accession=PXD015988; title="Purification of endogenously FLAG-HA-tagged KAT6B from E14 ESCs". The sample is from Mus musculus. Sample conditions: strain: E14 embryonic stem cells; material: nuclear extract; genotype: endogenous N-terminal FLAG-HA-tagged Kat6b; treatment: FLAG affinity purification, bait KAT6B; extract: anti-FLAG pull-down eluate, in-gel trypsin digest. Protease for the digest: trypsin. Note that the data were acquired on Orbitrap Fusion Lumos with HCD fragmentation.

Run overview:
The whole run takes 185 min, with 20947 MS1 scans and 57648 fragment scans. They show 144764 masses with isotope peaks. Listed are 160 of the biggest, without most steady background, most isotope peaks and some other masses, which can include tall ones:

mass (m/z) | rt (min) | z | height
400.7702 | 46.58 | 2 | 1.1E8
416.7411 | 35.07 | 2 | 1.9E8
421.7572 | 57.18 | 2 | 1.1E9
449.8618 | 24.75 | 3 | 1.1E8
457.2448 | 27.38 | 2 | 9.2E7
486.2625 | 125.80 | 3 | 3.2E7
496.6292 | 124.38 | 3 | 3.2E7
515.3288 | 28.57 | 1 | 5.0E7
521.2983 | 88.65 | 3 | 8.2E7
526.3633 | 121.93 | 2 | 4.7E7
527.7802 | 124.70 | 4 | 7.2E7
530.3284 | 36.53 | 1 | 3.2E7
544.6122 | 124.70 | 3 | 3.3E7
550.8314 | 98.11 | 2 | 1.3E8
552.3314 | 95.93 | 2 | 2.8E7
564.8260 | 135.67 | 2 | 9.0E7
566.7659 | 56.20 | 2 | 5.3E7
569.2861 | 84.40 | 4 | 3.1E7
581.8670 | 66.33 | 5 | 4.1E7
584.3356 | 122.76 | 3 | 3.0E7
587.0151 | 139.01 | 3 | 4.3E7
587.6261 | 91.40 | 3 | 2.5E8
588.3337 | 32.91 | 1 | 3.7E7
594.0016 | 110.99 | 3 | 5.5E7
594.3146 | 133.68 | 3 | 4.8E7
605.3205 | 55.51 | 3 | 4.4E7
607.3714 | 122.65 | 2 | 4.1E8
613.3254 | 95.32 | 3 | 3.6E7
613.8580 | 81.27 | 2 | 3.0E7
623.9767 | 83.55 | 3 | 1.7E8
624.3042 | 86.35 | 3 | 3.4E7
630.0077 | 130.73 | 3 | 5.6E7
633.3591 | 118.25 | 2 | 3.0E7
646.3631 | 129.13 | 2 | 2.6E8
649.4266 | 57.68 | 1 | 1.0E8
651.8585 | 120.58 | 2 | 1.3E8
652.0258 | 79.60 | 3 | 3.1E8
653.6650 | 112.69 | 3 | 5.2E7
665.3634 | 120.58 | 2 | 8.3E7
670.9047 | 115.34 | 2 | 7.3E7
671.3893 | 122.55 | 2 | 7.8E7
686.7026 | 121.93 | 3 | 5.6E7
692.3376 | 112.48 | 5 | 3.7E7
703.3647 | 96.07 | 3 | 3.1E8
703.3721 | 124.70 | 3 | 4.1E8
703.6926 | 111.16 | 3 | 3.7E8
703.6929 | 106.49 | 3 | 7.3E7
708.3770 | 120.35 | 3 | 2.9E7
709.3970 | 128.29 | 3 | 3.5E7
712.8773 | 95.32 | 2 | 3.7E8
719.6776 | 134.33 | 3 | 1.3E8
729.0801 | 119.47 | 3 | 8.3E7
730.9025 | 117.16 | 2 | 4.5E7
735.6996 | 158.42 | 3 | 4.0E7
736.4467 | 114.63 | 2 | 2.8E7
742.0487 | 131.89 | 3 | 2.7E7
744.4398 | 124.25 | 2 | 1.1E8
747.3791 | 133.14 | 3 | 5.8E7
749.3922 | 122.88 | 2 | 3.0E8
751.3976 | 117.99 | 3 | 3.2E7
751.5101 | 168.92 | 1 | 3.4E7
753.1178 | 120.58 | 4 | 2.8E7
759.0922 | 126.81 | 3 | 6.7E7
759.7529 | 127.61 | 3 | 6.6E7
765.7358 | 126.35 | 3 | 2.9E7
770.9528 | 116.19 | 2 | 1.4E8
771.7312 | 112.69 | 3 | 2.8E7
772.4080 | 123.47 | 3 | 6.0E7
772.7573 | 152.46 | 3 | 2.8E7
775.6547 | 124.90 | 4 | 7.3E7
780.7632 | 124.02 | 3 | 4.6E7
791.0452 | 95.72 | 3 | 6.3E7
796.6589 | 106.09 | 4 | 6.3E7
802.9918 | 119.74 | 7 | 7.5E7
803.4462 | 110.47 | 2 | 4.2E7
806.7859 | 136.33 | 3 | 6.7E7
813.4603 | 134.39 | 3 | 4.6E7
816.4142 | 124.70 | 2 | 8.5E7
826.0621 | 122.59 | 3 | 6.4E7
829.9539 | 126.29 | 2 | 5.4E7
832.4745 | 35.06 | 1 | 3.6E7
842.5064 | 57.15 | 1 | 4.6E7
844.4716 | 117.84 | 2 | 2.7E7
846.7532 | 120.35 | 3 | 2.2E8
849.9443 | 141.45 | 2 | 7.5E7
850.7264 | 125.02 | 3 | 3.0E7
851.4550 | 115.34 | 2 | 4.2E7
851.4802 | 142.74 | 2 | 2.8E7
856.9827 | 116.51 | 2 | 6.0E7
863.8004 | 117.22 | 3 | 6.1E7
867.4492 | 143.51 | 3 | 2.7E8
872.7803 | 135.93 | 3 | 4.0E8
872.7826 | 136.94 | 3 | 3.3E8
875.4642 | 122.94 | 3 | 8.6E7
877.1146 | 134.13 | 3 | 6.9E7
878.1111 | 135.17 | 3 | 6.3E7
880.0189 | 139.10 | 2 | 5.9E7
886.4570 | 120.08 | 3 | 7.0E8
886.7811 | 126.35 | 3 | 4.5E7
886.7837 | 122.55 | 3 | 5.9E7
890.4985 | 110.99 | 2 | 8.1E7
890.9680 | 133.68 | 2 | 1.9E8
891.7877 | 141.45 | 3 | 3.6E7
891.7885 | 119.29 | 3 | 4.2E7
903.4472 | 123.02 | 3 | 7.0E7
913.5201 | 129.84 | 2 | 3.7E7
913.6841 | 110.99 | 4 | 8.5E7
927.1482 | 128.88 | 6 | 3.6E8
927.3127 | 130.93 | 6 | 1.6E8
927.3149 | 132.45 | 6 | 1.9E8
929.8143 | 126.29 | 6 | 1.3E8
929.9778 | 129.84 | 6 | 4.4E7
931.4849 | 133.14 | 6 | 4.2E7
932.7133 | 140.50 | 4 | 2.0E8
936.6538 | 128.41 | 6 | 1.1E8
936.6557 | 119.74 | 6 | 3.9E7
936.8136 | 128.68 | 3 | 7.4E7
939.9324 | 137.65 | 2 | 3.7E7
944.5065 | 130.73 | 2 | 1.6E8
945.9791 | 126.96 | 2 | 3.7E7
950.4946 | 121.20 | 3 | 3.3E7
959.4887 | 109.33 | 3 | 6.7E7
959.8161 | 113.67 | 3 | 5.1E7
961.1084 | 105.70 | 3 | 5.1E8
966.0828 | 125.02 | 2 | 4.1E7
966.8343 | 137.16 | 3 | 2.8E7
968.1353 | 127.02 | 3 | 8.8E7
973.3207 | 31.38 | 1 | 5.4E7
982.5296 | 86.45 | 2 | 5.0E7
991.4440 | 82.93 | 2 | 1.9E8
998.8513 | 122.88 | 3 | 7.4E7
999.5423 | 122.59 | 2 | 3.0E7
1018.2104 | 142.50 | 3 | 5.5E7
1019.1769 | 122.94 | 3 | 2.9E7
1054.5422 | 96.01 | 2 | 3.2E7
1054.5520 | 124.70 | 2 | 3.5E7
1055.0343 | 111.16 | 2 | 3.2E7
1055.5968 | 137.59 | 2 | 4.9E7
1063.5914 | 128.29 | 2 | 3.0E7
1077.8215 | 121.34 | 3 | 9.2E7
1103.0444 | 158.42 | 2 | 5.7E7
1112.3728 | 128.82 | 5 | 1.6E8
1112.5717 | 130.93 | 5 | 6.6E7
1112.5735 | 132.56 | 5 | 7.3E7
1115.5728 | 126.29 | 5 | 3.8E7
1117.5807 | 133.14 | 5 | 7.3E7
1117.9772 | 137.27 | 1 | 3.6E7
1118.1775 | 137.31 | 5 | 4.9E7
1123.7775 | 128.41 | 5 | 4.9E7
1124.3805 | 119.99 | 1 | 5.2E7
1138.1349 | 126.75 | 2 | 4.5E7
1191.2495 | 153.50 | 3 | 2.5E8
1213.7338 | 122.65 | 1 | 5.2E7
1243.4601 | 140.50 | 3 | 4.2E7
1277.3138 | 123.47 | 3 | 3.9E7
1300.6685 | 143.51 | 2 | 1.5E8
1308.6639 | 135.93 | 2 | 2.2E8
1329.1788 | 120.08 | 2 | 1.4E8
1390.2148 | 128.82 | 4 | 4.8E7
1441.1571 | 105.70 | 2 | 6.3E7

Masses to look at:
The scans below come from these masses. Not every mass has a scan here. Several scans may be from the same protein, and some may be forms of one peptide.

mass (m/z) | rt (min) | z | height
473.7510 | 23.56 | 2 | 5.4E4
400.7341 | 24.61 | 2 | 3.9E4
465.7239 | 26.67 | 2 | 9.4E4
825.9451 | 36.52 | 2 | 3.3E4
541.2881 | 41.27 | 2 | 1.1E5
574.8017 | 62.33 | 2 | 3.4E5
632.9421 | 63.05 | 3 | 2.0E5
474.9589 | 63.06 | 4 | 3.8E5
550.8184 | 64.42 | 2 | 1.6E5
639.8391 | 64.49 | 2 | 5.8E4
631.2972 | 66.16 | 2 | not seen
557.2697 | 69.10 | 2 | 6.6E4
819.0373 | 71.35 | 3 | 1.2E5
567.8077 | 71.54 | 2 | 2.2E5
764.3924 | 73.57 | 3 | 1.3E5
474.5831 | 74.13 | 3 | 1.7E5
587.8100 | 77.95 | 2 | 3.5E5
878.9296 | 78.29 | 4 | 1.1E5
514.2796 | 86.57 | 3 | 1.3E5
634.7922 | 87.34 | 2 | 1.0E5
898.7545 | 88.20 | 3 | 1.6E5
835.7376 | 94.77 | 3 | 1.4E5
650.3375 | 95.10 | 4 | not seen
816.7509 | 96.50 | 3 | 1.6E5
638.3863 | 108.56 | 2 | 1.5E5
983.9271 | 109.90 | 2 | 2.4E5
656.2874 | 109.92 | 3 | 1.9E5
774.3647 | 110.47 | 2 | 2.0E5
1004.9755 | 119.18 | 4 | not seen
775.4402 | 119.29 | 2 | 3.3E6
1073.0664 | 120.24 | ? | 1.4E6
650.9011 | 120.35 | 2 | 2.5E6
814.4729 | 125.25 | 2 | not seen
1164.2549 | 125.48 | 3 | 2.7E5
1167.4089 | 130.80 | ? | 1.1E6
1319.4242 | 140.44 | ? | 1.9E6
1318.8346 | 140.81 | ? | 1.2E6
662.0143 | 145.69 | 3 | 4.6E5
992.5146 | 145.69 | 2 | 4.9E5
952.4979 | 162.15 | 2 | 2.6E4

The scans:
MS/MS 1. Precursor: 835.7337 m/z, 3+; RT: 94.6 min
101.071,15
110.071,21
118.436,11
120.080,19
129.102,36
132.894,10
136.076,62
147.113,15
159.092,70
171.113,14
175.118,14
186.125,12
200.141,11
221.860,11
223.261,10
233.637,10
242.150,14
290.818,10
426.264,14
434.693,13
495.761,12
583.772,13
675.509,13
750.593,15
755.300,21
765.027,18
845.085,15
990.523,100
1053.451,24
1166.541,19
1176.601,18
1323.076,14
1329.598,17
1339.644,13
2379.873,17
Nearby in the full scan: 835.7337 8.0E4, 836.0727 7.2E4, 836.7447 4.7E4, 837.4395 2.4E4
Fragment ions: immonium Q at 101.071; immonium H at 110.071; immonium Y at 136.076; immonium W at 159.092; internal-LG at 171.113; y(1) at 175.118; internal-QL at 242.150; b(8)^2 at 434.693; y(9)^2 at 495.761; b(11)^2 at 583.772; b(7) at 755.300; y(9) at 990.523; b(10) at 1053.451; b(11) at 1166.541; y(10) at 1176.601; b(12) at 1329.598; y(11) at 1339.644
Best match: HSESNAELGQLYWPNTSTLTTR, probability 90%
From: Chromodomain-helicase-DNA-binding protein 7 (Chd7, A2AJK6)

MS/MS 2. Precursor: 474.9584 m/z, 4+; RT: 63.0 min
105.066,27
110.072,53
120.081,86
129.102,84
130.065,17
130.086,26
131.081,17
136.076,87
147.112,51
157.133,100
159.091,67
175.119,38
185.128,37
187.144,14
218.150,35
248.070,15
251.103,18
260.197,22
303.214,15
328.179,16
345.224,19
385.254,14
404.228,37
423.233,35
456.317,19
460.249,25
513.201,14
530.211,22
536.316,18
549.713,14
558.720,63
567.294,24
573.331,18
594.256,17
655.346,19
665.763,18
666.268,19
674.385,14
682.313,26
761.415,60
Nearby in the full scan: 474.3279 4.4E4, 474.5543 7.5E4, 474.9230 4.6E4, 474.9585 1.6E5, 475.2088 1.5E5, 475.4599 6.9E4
Fragment ions: immonium H at 110.072; immonium F at 120.081; y(1)-18 at 129.102; y(1)-17 at 130.086; a(2) at 131.081; immonium Y at 136.076; y(1) at 147.112; immonium W at 159.091; y(2) at 218.150; y(3) at 404.228; b(9)^2 at 530.211; b(10)-18^2 at 549.713; b(10)^2 at 558.720; y(4) at 567.294; b(12)^2 at 665.763; b(12)^2 iso1 at 666.268; y(5) at 682.313
Best match: GTFHDDRDDGVDYWAK, probability 90%
From: a variant or close relative of Bcl-2-associated transcription factor 1 (Bclaf1, Q8K019)

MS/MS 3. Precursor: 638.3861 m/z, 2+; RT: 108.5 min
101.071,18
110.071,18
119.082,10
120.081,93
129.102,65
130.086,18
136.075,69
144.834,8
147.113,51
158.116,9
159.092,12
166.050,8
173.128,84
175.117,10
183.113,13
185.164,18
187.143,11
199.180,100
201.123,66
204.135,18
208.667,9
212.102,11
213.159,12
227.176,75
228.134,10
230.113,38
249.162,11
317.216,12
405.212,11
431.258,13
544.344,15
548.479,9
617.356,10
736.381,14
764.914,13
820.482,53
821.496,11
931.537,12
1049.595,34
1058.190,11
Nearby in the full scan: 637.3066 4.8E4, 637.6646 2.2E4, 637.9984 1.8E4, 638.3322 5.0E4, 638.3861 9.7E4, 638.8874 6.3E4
Fragment ions: immonium Q at 101.071; y(1)-18 at 129.102; y(1)-17 at 130.086; immonium Y at 136.075; y(1) at 147.113; a(2) at 199.180; y(2) at 204.135; internal-TQ-18 at 212.102; b(2) at 227.176; internal-LN at 228.134; internal-TQ at 230.113; y(3) at 317.216; internal-QYI at 405.212; y(4) at 431.258; y(5) at 544.344; y(7) at 820.482; y(8)-17 at 931.537; y(9) at 1049.595
Best match: LLTQYILNLGK, probability 99%
From: AP-3 complex subunit beta-1 (Ap3b1, Q9Z1T1)

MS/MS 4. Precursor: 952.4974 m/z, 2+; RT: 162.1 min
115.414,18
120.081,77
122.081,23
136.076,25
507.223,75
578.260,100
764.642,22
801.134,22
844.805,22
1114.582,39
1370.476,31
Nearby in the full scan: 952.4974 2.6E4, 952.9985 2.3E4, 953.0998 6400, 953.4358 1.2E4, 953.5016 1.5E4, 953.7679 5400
Fragment ions: immonium F at 120.081; b(4) at 507.223; b(5) at 578.260; y(11) at 1114.582
Best match: [Gln->pyro-Glu]-QTFFAVIGALLQSSGPER, probability 60%
From: Large ribosomal subunit protein mL44 (Mrpl44, Q9CY73), if the peptide is right

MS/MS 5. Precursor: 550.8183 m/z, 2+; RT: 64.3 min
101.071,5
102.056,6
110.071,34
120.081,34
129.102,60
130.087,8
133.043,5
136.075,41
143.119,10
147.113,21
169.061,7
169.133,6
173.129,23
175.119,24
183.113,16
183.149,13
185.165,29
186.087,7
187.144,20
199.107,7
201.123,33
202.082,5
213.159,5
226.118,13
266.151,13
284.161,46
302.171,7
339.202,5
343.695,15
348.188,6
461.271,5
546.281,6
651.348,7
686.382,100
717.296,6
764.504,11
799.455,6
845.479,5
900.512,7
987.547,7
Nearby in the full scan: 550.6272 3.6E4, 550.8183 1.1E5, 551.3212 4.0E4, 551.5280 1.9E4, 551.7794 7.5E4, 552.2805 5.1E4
Fragment ions: immonium Q at 101.071; y(1)-18 at 129.102; y(1)-17 at 130.087; y(1) at 147.113; a(2) at 173.129; b(2)-18 at 183.113; b(2) at 201.123; internal-NS at 202.082; internal-PQ at 226.118; b(3)-18 at 284.161; b(3) at 302.171; internal-IPQ at 339.202; y(6)^2 at 343.695; y(3) at 348.188; y(4) at 461.271; y(6) at 686.382; y(8) at 900.512; y(9) at 987.547
Best match: ISTIPQLNSK, probability 99%
From: G2/mitotic-specific cyclin-B2 (Ccnb2, P30276)

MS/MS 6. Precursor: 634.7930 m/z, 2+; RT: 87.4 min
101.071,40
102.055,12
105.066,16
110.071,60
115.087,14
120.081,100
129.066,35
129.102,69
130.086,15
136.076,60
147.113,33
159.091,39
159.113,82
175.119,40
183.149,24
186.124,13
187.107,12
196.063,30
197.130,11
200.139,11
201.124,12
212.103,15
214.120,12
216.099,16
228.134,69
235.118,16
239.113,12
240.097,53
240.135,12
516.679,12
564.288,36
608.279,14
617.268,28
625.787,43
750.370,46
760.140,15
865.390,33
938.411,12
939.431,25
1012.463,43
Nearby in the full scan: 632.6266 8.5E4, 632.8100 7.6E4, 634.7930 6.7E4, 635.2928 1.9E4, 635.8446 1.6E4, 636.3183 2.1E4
Fragment ions: a(1) at 101.071; immonium F at 120.081; immonium W at 159.091; y(1) at 175.119; b(2)-18 at 239.113; b(2)-17 at 240.097; y(4) at 564.288; precursor-18^2 at 625.787; y(5) at 750.370; y(6) at 865.390; y(7) at 1012.463
Best match: QQFDWNQFR, probability 99%
From: Chromodomain-helicase-DNA-binding protein 7 (Chd7, A2AJK6)

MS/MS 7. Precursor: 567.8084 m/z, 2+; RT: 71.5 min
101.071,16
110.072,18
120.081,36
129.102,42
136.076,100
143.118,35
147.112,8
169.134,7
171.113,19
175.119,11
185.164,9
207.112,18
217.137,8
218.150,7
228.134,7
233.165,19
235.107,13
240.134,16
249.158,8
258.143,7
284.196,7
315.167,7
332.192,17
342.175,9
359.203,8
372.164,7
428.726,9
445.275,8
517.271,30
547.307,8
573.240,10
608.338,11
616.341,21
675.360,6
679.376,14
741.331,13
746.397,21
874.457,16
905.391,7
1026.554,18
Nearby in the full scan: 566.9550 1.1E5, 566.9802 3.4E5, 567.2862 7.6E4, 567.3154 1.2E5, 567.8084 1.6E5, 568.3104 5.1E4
Fragment ions: immonium Q at 101.071; immonium F at 120.081; y(1) at 175.119; a(2) at 233.165; y(4) at 547.307; y(5) at 675.360; y(6) at 746.397; y(7) at 874.457
Best match: FLQAQLVC[Carbamidomethyl]R, probability 99%
From: G2/mitotic-specific cyclin-B2 (Ccnb2, P30276)
Another precursor seems to contribute: AVLMEKPDVVVGTPSR [z=3] - b(2) at 171.113; b(3) at 284.196; y(3) at 359.203; y(5) at 517.271; y(6) at 616.341; y(10) at 1026.554

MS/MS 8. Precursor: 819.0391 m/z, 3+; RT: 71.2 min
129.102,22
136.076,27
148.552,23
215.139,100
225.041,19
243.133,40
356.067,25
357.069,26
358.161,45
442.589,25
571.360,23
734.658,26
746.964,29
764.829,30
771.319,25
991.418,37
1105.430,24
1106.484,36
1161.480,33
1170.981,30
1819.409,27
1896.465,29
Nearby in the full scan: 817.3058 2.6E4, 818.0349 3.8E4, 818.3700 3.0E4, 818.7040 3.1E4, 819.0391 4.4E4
Fragment ions: y(1)-18 at 129.102; immonium Y at 136.076; a(2) at 215.139; b(2) at 243.133; b(3) at 358.161; y(6) at 771.319; y(16)^2 at 991.418; y(19)-17^2 at 1161.480
Best match: IEDIDNEDRENPQLC[Carbamidomethyl]SDYVK as its M+3 isotope, probability 60%
From: G2/mitotic-specific cyclin-B2 (Ccnb2, P30276), if the peptide is right

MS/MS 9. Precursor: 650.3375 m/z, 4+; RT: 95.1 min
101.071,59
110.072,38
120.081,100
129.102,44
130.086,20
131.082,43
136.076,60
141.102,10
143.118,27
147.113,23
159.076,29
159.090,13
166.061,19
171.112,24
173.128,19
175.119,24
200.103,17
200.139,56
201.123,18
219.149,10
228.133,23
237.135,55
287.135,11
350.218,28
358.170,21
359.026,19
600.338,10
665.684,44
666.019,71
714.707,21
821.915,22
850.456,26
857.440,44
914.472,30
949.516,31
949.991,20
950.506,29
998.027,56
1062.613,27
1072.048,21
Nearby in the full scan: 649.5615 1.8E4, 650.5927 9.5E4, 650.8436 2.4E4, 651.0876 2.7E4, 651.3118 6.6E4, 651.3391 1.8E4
Fragment ions: immonium Q at 101.071; immonium F at 120.081; y(1)-18 at 129.102; y(1)-17 at 130.086; a(2) at 131.082; y(1) at 147.113; b(2) at 159.076; b(3) at 287.135; b(4) at 358.170; y(18)^3 at 665.684; y(18)^3 iso1 at 666.019; y(19)^3 at 714.707; y(14)^2 at 821.915; y(15)^2 at 857.440; y(18)^2 at 998.027
Best match: SAQAVFPAIAQEIGREELC[Carbamidomethyl]RPAGK, probability 90%
From: Cell division control protein 6 homolog (Cdc6, O89033)

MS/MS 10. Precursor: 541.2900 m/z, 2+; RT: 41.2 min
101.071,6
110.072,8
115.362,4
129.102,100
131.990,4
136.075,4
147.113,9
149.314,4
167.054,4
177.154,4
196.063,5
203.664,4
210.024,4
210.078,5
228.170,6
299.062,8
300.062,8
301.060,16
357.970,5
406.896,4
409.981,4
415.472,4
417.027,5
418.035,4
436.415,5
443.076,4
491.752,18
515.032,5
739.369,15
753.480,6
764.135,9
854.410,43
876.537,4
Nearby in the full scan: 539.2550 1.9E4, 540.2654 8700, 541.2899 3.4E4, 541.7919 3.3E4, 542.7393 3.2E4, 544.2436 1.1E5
Fragment ions: y(1)-18 at 129.102; immonium Y at 136.075; y(1) at 147.113; b(2) at 228.170; y(8)^2 at 491.752; y(6) at 739.369; y(7) at 854.410
Best match: VKDYGC[Carbamidomethyl]IVK, probability 80%

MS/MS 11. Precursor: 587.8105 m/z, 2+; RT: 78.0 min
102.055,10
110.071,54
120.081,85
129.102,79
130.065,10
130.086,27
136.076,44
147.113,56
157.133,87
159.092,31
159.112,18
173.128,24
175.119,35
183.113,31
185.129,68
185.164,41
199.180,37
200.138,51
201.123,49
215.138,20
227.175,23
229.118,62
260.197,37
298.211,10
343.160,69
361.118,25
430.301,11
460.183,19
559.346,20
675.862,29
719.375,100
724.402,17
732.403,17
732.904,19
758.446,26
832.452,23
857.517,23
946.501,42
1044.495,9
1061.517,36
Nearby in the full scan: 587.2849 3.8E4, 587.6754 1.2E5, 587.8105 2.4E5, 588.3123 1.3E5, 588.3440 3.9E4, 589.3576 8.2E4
Fragment ions: immonium E at 102.055; y(1)-18 at 129.102; y(1)-17 at 130.086; y(1) at 147.113; a(2) at 201.123; b(2) at 229.118; y(2) at 260.197; b(3) at 343.160; internal-C[Carbamidomethyl]EA at 361.118; y(4) at 430.301; internal-C[Carbamidomethyl]EAV at 460.183; y(5) at 559.346; y(6) at 719.375; y(7) at 832.452; y(8) at 946.501; y(9)-17 at 1044.495; y(9) at 1061.517
Best match: LDNIC[Carbamidomethyl]EAVLK, probability 99%
From: Chromodomain-helicase-DNA-binding protein 7 (Chd7, A2AJK6)

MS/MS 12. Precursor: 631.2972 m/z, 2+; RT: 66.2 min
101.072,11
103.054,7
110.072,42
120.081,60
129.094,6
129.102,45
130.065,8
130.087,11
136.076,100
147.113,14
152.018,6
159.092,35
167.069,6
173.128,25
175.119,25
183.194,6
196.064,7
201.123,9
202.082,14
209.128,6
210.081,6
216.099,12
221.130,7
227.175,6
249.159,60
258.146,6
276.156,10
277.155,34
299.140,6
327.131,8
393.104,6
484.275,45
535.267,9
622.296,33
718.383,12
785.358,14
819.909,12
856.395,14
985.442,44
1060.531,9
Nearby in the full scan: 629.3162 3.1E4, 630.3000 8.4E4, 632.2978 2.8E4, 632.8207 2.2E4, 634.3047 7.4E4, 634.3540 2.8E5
Fragment ions: immonium Y at 136.076; internal-SI-28 at 173.128; y(1) at 175.119; internal-SI at 201.123; a(2) at 249.159; b(2) at 277.155; y(4) at 535.267; y(5) at 622.296; y(6) at 785.358; y(7) at 856.395; y(8) at 985.442
Best match: LYEAYSSIC[Carbamidomethyl]R, probability 99%
From: Cell division control protein 6 homolog (Cdc6, O89033)

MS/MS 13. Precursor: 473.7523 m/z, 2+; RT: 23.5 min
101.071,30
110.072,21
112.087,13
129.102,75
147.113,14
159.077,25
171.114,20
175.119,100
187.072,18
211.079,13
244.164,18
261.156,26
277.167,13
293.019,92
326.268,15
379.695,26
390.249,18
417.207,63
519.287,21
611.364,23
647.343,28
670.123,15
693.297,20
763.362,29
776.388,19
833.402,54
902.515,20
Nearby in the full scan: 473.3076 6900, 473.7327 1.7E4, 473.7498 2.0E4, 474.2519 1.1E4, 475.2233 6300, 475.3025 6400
Fragment ions: immonium Q at 101.071; immonium R-17 at 112.087; internal-GE-28 at 159.077; b(2) at 171.114; y(1) at 175.119; internal-GE at 187.072; y(6)-18^2 at 379.695; y(3) at 390.249; y(7)^2 at 417.207; y(4) at 519.287; y(5) at 647.343; y(6) at 776.388; y(7) at 833.402
Best match: LGEQESKR, probability 99%
From: Importin subunit alpha-7 (Kpna6, O35345)

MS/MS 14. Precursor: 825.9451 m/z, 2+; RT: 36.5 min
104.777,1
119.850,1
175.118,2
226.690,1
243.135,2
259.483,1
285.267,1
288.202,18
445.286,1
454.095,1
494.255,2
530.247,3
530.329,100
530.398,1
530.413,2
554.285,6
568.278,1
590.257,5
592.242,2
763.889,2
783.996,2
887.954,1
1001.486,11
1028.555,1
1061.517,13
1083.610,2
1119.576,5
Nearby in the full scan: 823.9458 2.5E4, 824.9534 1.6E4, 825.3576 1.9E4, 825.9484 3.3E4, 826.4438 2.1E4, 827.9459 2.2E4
Fragment ions: -
Best match: no confident match

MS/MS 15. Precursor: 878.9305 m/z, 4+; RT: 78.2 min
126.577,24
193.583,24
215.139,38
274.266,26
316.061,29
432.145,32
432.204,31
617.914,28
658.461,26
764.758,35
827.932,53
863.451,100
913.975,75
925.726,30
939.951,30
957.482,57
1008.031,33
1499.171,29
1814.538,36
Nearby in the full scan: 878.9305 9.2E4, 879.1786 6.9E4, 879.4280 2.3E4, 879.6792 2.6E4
Fragment ions: b(2) at 215.139; y(14)^2 at 827.932; y(15)^2 at 863.451; y(16)^2 at 913.975; y(17)^2 at 957.482; y(18)^2 at 1008.031
Best match: ITPDPAGSNTEEPSTTSTASNYPDVLTRPSLHR as its M+1 isotope, probability 60%
From: Nuclear pore complex protein Nup153 (Nup153, E9Q3G8), if the peptide is right

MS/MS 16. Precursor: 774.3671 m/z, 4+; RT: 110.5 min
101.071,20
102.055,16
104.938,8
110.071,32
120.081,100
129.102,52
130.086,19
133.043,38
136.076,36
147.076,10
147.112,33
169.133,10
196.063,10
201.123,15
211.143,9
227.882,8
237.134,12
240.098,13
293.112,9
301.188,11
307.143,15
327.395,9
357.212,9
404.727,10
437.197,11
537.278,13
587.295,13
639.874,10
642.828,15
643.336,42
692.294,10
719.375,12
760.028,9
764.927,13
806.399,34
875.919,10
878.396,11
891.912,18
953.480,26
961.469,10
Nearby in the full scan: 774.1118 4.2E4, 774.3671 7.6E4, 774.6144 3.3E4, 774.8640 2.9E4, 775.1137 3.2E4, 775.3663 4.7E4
Fragment ions: immonium Q at 101.071; immonium E at 102.055; immonium F at 120.081; y(1)-18 at 129.102; y(1)-17 at 130.086; immonium C(cam) at 133.043; y(1) at 147.112; y(2) at 307.143; b(5) at 537.278; y(6) at 719.375; y(7) at 806.399; b(8) at 878.396; y(8) at 953.480
Best match: DRPPAPEDVSMKEESLC[Carbamidomethyl]QAFSDALLC[Carbamidomethyl]K as its M+1 isotope, probability 90%
From: G2/mitotic-specific cyclin-B2 (Ccnb2, P30276)

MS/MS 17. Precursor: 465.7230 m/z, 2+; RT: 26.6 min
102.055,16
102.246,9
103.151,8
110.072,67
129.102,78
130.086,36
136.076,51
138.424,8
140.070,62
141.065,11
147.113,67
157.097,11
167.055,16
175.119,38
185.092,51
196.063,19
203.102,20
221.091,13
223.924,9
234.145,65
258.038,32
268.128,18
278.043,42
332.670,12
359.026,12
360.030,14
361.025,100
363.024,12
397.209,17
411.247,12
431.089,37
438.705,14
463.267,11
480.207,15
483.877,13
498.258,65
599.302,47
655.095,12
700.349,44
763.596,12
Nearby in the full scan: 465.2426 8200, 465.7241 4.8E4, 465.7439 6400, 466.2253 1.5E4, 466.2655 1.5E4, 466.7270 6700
Fragment ions: a(1) at 102.055; y(1)-18 at 129.102; y(1)-17 at 130.086; immonium Y at 136.076; y(1) at 147.113; a(2) at 203.102; y(2) at 234.145; y(3) at 397.209; y(4) at 498.258; y(5) at 599.302; y(6) at 700.349
Best match: ETTTTYSK, probability 99%
From: Lamina-associated polypeptide 2, isoforms alpha/zeta (Tmpo, Q61033)

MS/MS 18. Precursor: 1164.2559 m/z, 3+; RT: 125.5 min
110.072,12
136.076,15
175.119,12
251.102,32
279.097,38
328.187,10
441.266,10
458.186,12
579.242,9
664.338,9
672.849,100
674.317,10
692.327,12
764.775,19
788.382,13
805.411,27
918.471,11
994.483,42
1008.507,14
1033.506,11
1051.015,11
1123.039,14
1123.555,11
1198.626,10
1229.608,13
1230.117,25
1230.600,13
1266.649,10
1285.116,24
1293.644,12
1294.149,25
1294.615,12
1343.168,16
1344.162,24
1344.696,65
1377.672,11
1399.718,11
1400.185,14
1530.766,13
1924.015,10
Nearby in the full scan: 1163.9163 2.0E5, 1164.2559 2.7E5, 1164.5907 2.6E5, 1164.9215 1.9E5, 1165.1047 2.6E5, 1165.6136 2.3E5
Fragment ions: immonium Y at 136.076; y(1) at 175.119; a(2) at 251.102; b(2) at 279.097; internal-LDV at 328.187; internal-DVEN at 458.186; b(5) at 579.242; y(11)-17^2 at 664.338; y(11)^2 at 672.849; b(6)-18 at 674.317; b(6) at 692.327; b(7)-17 at 788.382; b(7) at 805.411; y(7) at 918.471; y(18)^2 at 994.483; y(8) at 1033.506; y(19)^2 at 1051.015; y(21)^2 at 1123.039; y(24)^2 at 1229.608; y(24)^2 iso1 at 1230.117; y(10)-17 at 1230.600; y(25)-17^2 at 1285.116; y(25)^2 at 1293.644; y(25)^2 iso1 at 1294.149; y(26)^2 at 1343.168; y(11) at 1344.696; y(27)^2 at 1399.718; y(13) at 1530.766
Best match: DYVNSLLVQGGVGSLPGTSDSVPTLDVENIC[Carbamidomethyl]KR as its M+1 isotope, probability 90%
From: Lamina-associated polypeptide 2, isoforms alpha/zeta (Tmpo, Q61033)

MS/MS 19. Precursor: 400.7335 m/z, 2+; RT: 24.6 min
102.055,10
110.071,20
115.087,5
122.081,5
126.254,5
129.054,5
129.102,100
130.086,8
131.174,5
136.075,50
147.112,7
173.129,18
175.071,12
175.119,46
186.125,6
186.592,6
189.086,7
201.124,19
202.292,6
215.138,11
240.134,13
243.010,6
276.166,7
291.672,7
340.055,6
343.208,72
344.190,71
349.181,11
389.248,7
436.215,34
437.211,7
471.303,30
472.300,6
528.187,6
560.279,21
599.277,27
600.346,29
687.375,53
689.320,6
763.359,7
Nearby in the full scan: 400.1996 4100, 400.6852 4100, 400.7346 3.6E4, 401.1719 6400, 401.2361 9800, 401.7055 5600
Fragment ions: immonium E at 102.055; a(2) at 173.129; y(1) at 175.119; b(2) at 201.124; y(5)-18^2 at 291.672; y(3) at 343.208; y(6)^2 at 344.190; y(4) at 471.303; y(5) at 600.346; y(6) at 687.375
Best match: LSEKPAR, probability 99%
From: Lamina-associated polypeptide 2, isoforms alpha/zeta (Tmpo, Q61033)

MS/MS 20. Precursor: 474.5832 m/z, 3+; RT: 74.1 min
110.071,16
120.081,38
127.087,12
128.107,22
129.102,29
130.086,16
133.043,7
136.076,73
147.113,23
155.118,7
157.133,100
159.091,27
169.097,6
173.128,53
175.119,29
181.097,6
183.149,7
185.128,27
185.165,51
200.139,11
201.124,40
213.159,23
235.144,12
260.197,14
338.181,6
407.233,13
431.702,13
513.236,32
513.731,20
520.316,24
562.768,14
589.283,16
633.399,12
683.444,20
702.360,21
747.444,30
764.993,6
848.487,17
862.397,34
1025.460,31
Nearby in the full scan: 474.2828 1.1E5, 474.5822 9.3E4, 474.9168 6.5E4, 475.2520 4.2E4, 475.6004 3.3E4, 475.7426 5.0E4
Fragment ions: immonium H at 110.071; immonium C(cam) at 133.043; immonium Y at 136.076; a(2) at 157.133; y(1) at 175.119; b(2) at 185.128; internal-LV-28 at 185.165; internal-LV at 213.159; y(2) at 338.181; y(6)^2 at 431.702; y(7)^2 at 513.236; y(8)^2 at 562.768; y(4) at 589.283; y(5) at 702.360; y(6) at 862.397; y(7) at 1025.460
Best match: AILVYC[Carbamidomethyl]LNHYR, probability 99%
From: Chromodomain-helicase-DNA-binding protein 7 (Chd7, A2AJK6)

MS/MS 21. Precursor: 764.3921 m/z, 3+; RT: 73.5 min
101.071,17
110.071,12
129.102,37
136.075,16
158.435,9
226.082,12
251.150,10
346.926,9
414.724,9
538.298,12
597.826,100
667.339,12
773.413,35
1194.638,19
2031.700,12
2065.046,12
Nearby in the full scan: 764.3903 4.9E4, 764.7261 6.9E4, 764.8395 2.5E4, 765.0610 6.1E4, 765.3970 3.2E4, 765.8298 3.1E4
Fragment ions: a(1) at 101.071; y(1)-18 at 129.102; b(2)-17 at 226.082; b(5) at 538.298; y(12)^2 at 597.826; b(6) at 667.339; y(7) at 773.413; y(12) at 1194.638
Best match: QNPVVEQSSQPPGGLPSNQLSK, probability 60%
From: Transcription intermediary factor 1-alpha (Trim24, Q64127), if the peptide is right

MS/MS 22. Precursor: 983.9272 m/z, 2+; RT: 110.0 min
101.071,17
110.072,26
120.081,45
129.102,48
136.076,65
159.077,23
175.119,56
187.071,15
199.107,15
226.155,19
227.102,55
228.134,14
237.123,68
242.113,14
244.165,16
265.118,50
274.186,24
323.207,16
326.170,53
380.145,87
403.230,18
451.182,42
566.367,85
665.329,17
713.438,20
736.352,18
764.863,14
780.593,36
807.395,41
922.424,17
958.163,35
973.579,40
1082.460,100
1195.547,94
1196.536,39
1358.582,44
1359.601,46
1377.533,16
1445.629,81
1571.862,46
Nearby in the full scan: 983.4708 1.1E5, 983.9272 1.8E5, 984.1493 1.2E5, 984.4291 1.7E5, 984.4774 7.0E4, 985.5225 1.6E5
Fragment ions: immonium F at 120.081; immonium Y at 136.076; internal-AS at 159.077; y(1) at 175.119; internal-DA at 187.071; a(2) at 237.123; b(2) at 265.118; y(2) at 274.186; b(3) at 380.145; y(3) at 403.230; b(4) at 451.182; y(5) at 665.329; y(6) at 736.352; y(7) at 807.395; y(8) at 922.424; y(9) at 1082.460; y(10) at 1195.547; y(11) at 1358.582; y(12) at 1445.629
Best match: TYDAASYLC[Carbamidomethyl]DAAFDEVR, probability 99%
From: Lamina-associated polypeptide 2, isoforms alpha/zeta (Tmpo, Q61033)

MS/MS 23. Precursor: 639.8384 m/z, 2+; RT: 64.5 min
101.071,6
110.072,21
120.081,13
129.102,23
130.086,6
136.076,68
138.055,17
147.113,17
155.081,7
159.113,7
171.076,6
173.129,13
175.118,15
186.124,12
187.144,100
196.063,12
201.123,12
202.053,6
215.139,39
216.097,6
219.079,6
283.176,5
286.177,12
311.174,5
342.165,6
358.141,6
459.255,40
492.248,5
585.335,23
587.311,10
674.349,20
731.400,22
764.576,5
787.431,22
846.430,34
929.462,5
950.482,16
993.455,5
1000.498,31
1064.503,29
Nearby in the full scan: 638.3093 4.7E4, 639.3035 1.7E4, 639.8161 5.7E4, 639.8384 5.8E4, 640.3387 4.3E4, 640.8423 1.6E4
Fragment ions: a(2) at 101.071; y(1)-18 at 129.102; y(1)-17 at 130.086; immonium Y at 136.076; y(1) at 147.113; y(2)-18 at 186.124; b(3) at 216.097; b(4)-18 at 311.174; y(5) at 459.255; b(5) at 492.248; y(7) at 587.311; y(8) at 674.349; y(9) at 787.431; y(10) at 950.482
Best match: AGSLYLSGAPGTGK, probability 99%
From: Cell division control protein 6 homolog (Cdc6, O89033)

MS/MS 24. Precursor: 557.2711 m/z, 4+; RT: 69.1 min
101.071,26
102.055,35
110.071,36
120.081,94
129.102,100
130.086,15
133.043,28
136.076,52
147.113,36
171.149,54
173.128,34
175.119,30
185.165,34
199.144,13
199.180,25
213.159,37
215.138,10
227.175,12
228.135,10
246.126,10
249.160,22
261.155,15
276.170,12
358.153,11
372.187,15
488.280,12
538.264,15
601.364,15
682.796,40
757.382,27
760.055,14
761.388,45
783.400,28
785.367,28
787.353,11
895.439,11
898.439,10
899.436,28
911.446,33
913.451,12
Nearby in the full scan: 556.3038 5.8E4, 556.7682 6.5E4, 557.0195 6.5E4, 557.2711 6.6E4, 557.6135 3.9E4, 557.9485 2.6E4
Fragment ions: immonium Q at 101.071; immonium E at 102.055; immonium F at 120.081; y(1)-18 at 129.102; y(1)-17 at 130.086; immonium C(cam) at 133.043; y(1) at 147.113; y(2) at 261.155; b(2) at 276.170; y(3)-17 at 372.187; y(4) at 488.280; b(9)^2 at 538.264; y(5) at 601.364; b(11)^2 at 682.796; b(7)-17 at 757.382; y(6) at 761.388
Best match: FKKPEGSWDC[Carbamidomethyl]EVC[Carbamidomethyl]LVQNK as its M+2 isotope, probability 90%
From: Nuclear pore complex protein Nup153 (Nup153, E9Q3G8)

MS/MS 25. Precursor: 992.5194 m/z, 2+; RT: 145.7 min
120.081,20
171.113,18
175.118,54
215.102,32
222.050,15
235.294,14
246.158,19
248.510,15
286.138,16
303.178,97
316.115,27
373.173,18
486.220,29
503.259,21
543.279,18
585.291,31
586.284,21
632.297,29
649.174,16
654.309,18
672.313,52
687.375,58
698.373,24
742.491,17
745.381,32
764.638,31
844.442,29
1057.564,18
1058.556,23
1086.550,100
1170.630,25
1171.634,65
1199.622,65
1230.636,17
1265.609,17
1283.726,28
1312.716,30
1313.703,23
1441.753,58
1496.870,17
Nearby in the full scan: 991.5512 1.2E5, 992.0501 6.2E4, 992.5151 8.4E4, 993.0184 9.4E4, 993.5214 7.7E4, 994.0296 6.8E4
Fragment ions: y(1) at 175.118; b(2) at 215.102; y(2) at 246.158; b(3) at 286.138; b(4) at 373.173; y(4) at 503.259; b(6) at 543.279; y(5) at 632.297; b(7)-18 at 654.309; b(7) at 672.313; y(6) at 745.381; y(7) at 844.442; y(9) at 1086.550; y(10) at 1199.622; y(11) at 1312.716; y(12) at 1441.753
Best match: DVASGLEIINQVLEEQAR, probability 99%
From: Regulator of telomere elongation helicase 1 (Rtel1, Q0VGM9)
Another precursor seems to contribute: AVDEAVILLQEIGVLDQR [z=2] - b(2) at 171.113; y(2) at 303.178; b(5) at 486.220; y(6) at 687.375; b(7) at 698.373; y(9) at 1057.564; y(11) at 1283.726

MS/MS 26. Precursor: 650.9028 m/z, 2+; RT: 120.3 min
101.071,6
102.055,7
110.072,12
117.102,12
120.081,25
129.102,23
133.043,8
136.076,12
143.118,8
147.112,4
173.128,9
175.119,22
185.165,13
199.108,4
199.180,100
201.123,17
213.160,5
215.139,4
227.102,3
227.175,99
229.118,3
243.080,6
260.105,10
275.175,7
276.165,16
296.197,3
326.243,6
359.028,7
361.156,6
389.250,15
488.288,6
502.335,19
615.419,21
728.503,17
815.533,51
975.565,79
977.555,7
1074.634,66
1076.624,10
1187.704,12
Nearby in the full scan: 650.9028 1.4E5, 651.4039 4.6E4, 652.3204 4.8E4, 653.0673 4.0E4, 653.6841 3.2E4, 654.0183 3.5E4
Fragment ions: immonium C(cam) at 133.043; internal-SL-28 at 173.128; y(1) at 175.119; internal-LV-28 at 185.165; a(2) at 199.180; internal-SL at 201.123; internal-LV at 213.160; internal-LT at 215.139; b(2) at 227.175; internal-VC[Carbamidomethyl] at 260.105; y(2) at 276.165; b(3) at 326.243; internal-C[Carbamidomethyl]SL at 361.156; y(3) at 389.250; y(8)^2 at 488.288; y(4) at 502.335; y(5) at 615.419; y(6) at 728.503; y(7) at 815.533; y(8) at 975.565; y(9) at 1074.634
Best match: ILVC[Carbamidomethyl]SLLLLTR, probability 99%
From: Cell division control protein 6 homolog (Cdc6, O89033)

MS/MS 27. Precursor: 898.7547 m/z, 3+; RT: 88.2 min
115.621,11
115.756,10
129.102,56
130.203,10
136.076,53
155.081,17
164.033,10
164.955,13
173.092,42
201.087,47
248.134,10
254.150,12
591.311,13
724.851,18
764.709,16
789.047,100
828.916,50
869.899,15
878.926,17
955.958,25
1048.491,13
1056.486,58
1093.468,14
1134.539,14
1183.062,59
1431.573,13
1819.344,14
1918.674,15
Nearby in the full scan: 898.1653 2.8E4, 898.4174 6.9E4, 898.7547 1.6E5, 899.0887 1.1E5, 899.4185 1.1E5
Fragment ions: a(2) at 173.092; b(2) at 201.087; internal-PGV at 254.150; y(12)^2 at 724.851; y(21)^3 at 789.047; y(18)^2 at 1056.486; y(20)^2 at 1134.539; y(21)^2 at 1183.062
Best match: AEEPGVSDQSVFSSEREVLQESER, probability 60%
From: Lamina-associated polypeptide 2, isoforms alpha/zeta (Tmpo, Q61033), if the peptide is right

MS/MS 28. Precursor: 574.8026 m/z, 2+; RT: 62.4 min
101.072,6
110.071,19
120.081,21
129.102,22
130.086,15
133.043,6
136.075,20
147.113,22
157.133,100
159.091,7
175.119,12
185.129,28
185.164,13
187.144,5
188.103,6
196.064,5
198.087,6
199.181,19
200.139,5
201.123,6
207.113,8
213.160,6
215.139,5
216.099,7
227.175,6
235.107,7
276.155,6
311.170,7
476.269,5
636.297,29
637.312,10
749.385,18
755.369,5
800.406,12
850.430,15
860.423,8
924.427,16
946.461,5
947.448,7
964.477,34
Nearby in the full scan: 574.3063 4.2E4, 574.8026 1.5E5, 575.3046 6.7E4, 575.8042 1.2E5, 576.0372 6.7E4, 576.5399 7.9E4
Fragment ions: y(1)-18 at 129.102; y(1)-17 at 130.086; immonium C(cam) at 133.043; y(1) at 147.113; a(2) at 157.133; b(2) at 185.129; internal-TI-28 at 187.144; internal-NT-28 at 188.103; internal-NT-18 at 198.087; internal-SL at 201.123; internal-TI at 215.139; internal-NT at 216.099; y(2) at 276.155; y(4) at 476.269; y(5) at 636.297; y(6) at 749.385; y(7) at 850.430; y(8)-18 at 946.461; y(8)-17 at 947.448; y(8) at 964.477
Best match: AINTIC[Carbamidomethyl]SLEK, probability 99%
From: Anaphase-promoting complex subunit 7 (Anapc7, Q9WVM3)

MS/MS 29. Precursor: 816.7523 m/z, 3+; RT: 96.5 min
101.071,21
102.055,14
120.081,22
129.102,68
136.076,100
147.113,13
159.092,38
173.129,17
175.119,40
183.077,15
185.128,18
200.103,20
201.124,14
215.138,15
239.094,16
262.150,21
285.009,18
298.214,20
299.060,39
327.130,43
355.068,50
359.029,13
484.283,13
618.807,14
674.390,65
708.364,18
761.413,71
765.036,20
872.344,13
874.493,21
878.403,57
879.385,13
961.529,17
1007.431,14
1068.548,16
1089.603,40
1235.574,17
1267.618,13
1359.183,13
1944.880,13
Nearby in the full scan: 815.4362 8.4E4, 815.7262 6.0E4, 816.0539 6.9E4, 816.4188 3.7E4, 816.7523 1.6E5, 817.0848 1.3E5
Fragment ions: immonium Q at 101.071; immonium E at 102.055; y(1) at 175.119; y(2) at 262.150; b(4) at 484.283; y(7) at 761.413; y(8) at 874.493; y(9) at 961.529
Best match: KQQVTAVDQSEC[Carbamidomethyl]LSLSGLLESR, probability 90%
From: Cell division control protein 6 homolog (Cdc6, O89033)

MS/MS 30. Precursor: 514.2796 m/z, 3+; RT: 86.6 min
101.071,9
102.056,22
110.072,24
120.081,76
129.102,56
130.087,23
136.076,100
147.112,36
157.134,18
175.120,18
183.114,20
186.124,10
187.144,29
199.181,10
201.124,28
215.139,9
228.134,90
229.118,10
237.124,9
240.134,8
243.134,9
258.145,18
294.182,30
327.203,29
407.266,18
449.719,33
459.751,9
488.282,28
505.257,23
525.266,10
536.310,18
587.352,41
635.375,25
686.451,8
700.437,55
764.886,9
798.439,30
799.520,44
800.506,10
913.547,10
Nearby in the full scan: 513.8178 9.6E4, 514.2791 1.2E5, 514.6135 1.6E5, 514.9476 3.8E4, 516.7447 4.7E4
Fragment ions: a(1) at 102.056; immonium F at 120.081; y(1)-18 at 129.102; y(1)-17 at 130.087; immonium Y at 136.076; y(1) at 147.112; b(2)-18 at 240.134; b(2) at 258.145; y(2) at 294.182; y(3) at 407.266; b(5)-18 at 525.266; y(4) at 536.310; y(5) at 635.375; y(6) at 798.439
Best match: EKVGEVTYVELFK, probability 99%
From: Myelin expression factor 2 (Myef2, Q8C854)
Another precursor seems to contribute: INVLVLEAR [z=2] - y(1) at 175.120; b(2) at 228.134; b(3) at 327.203; y(4) at 488.282; y(5) at 587.352; y(6) at 700.437; y(8) at 913.547

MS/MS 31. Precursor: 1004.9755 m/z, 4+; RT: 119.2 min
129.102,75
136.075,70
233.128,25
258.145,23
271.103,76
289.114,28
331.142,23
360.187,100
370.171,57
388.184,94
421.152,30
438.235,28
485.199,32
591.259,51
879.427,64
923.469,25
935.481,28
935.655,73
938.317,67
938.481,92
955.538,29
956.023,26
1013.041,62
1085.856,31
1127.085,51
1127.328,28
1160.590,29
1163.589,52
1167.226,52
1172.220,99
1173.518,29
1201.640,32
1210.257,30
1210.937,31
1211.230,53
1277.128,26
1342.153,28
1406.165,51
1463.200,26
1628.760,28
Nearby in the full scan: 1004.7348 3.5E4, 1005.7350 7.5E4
Fragment ions: y(1)-18 at 129.102; immonium Y at 136.075; y(2)-17 at 258.145; b(4)-18 at 271.103; b(4) at 289.114; internal-C[Carbamidomethyl]GL at 331.142; a(5) at 360.187; b(5)-18 at 370.171; b(5) at 388.184; internal-PYC[Carbamidomethyl] at 421.152; y(3) at 438.235; b(6)-17 at 485.199; internal-PYC[Carbamidomethyl]GL at 591.259; y(27)^3 at 1085.856; y(19)^2 at 1160.590; y(22)^2 at 1342.153; b(26)-17^2 at 1406.165; y(24)^2 at 1463.200
Best match: SGSGVNPYC[Carbamidomethyl]GLIEEAYGLDKIEFLQSHEN[Deamidated]QEIYQK, probability 15%; or SGSGVNPYC[Carbamidomethyl]GLIEEAYGLDKIEFLQ[Deamidated]SHENQEIYQK, probability 15%; or SGSGVNPYC[Carbamidomethyl]GLIEEAYGLDKIEFLQSHENQ[Deamidated]EIYQK, probability 15%; or SGSGVNPYC[Carbamidomethyl]GLIEEAYGLDKIEFLQSHENQEIYQK as its M+1 isotope, probability 10%
From: Importin subunit alpha-7 (Kpna6, O35345), if the peptide is right

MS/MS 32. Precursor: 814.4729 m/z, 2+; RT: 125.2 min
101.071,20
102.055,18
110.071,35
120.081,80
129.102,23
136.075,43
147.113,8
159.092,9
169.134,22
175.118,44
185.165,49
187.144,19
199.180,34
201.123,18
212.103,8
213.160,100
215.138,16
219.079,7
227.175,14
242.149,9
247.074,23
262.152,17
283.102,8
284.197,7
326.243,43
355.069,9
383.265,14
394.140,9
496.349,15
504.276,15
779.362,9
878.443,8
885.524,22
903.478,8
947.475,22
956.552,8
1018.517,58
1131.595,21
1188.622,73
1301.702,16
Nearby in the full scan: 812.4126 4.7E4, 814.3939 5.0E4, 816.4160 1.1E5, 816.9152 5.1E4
Fragment ions: y(1) at 175.118; a(2) at 185.165; internal-TL-28 at 187.144; internal-LI-28 at 199.180; b(2) at 213.160; internal-TL at 215.138; internal-LI at 227.175; internal-GIA at 242.149; internal-LIG at 284.197; b(3) at 326.243; internal-VLIG at 383.265; b(5) at 496.349; y(4) at 504.276; y(8) at 947.475; y(9) at 1018.517; y(10) at 1131.595; y(11) at 1188.622; y(12) at 1301.702
Best match: LVLIGIANTLDLTDR as its M+1 isotope, probability 99%
From: Cell division control protein 6 homolog (Cdc6, O89033)

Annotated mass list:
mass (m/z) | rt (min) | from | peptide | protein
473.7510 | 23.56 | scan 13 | LGEQESKR | Kpna6
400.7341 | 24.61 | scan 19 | LSEKPAR | Tmpo
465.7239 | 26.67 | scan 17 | ETTTTYSK | Tmpo
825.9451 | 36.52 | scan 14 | unassigned | -
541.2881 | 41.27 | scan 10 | VKDYGC[Carbamidomethyl]IVK (uncertain) | -
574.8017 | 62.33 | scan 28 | AINTIC[Carbamidomethyl]SLEK | Anapc7
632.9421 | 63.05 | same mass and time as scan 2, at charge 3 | GTFHDDRDDGVDYWAK | a variant or close relative of Bclaf1
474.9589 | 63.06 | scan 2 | GTFHDDRDDGVDYWAK | a variant or close relative of Bclaf1
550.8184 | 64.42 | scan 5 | ISTIPQLNSK | Ccnb2
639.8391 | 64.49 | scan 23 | AGSLYLSGAPGTGK | Cdc6
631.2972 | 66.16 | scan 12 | LYEAYSSIC[Carbamidomethyl]R | Cdc6
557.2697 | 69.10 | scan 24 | FKKPEGSWDC[Carbamidomethyl]EVC[Carbamidomethyl]LVQNK as its M+2 isotope | Nup153
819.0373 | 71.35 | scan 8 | IEDIDNEDRENPQLC[Carbamidomethyl]SDYVK as its M+3 isotope (uncertain) | Ccnb2, if the peptide is right
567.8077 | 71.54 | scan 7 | FLQAQLVC[Carbamidomethyl]R | Ccnb2
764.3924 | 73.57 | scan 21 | QNPVVEQSSQPPGGLPSNQLSK (uncertain) | Trim24, if the peptide is right
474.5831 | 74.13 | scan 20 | AILVYC[Carbamidomethyl]LNHYR | Chd7
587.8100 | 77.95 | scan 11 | LDNIC[Carbamidomethyl]EAVLK | Chd7
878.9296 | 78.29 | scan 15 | ITPDPAGSNTEEPSTTSTASNYPDVLTRPSLHR as its M+1 isotope (uncertain) | Nup153, if the peptide is right
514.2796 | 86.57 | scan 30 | EKVGEVTYVELFK | Myef2
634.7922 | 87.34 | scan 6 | QQFDWNQFR | Chd7
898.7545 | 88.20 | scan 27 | AEEPGVSDQSVFSSEREVLQESER (uncertain) | Tmpo, if the peptide is right
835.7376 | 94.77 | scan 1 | HSESNAELGQLYWPNTSTLTTR | Chd7
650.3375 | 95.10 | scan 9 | SAQAVFPAIAQEIGREELC[Carbamidomethyl]RPAGK | Cdc6
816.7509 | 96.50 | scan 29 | KQQVTAVDQSEC[Carbamidomethyl]LSLSGLLESR | Cdc6
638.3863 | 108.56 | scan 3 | LLTQYILNLGK | Ap3b1
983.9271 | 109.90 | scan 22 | TYDAASYLC[Carbamidomethyl]DAAFDEVR | Tmpo
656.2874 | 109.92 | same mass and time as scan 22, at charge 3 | TYDAASYLC[Carbamidomethyl]DAAFDEVR | Tmpo
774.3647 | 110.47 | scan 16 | DRPPAPEDVSMKEESLC[Carbamidomethyl]QAFSDALLC[Carbamidomethyl]K as its M+1 isotope | Ccnb2
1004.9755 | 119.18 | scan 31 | SGSGVNPYC[Carbamidomethyl]GLIEEAYGLDKIEFLQSHEN[Deamidated]QEIYQK (only a guess) | Kpna6, if the peptide is right
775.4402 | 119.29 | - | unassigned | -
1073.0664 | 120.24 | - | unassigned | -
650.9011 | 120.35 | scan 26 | ILVC[Carbamidomethyl]SLLLLTR | Cdc6
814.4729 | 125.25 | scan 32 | LVLIGIANTLDLTDR as its M+1 isotope | Cdc6
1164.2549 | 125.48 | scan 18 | DYVNSLLVQGGVGSLPGTSDSVPTLDVENIC[Carbamidomethyl]KR as its M+1 isotope | Tmpo
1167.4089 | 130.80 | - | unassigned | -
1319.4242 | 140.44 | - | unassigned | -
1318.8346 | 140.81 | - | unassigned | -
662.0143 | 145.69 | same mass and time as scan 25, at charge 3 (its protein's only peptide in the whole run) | DVASGLEIINQVLEEQAR | Rtel1 (rests on one peptide)
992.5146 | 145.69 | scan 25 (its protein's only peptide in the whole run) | DVASGLEIINQVLEEQAR | Rtel1 (rests on one peptide)
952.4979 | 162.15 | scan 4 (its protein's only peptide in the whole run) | [Gln->pyro-Glu]-QTFFAVIGALLQSSGPER (uncertain) | Mrpl44, if the peptide is right (rests on one peptide)

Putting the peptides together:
- Scans 1, 6, 11 and 20: 4 peptides of Chromodomain-helicase-DNA-binding protein 7 (Chd7, A2AJK6). These scans cover residues 1635-1645, 1881-1902, 1980-1988 and 2309-2318 of its 2986 residues.
- Scans 5, 7 and 16: 3 peptides of G2/mitotic-specific cyclin-B2 (Ccnb2, P30276). These scans cover residues 90-116, 197-205 and 376-385 of its 398 residues. Scan 8 may belong here too.
- Scans 9, 12, 23, 26, 29 and 32: 6 peptides of Cell division control protein 6 homolog (Cdc6, O89033). These scans cover residues 197-210, 240-263, 313-327, 465-475 and 487-518 of its 562 residues.
- Scans 17, 18, 19 and 22: 4 peptides of Lamina-associated polypeptide 2, isoforms alpha/zeta (Tmpo, Q61033). These scans cover residues 314-321, 377-409, 430-436 and 620-636 of its 693 residues. Scan 27 may belong here too.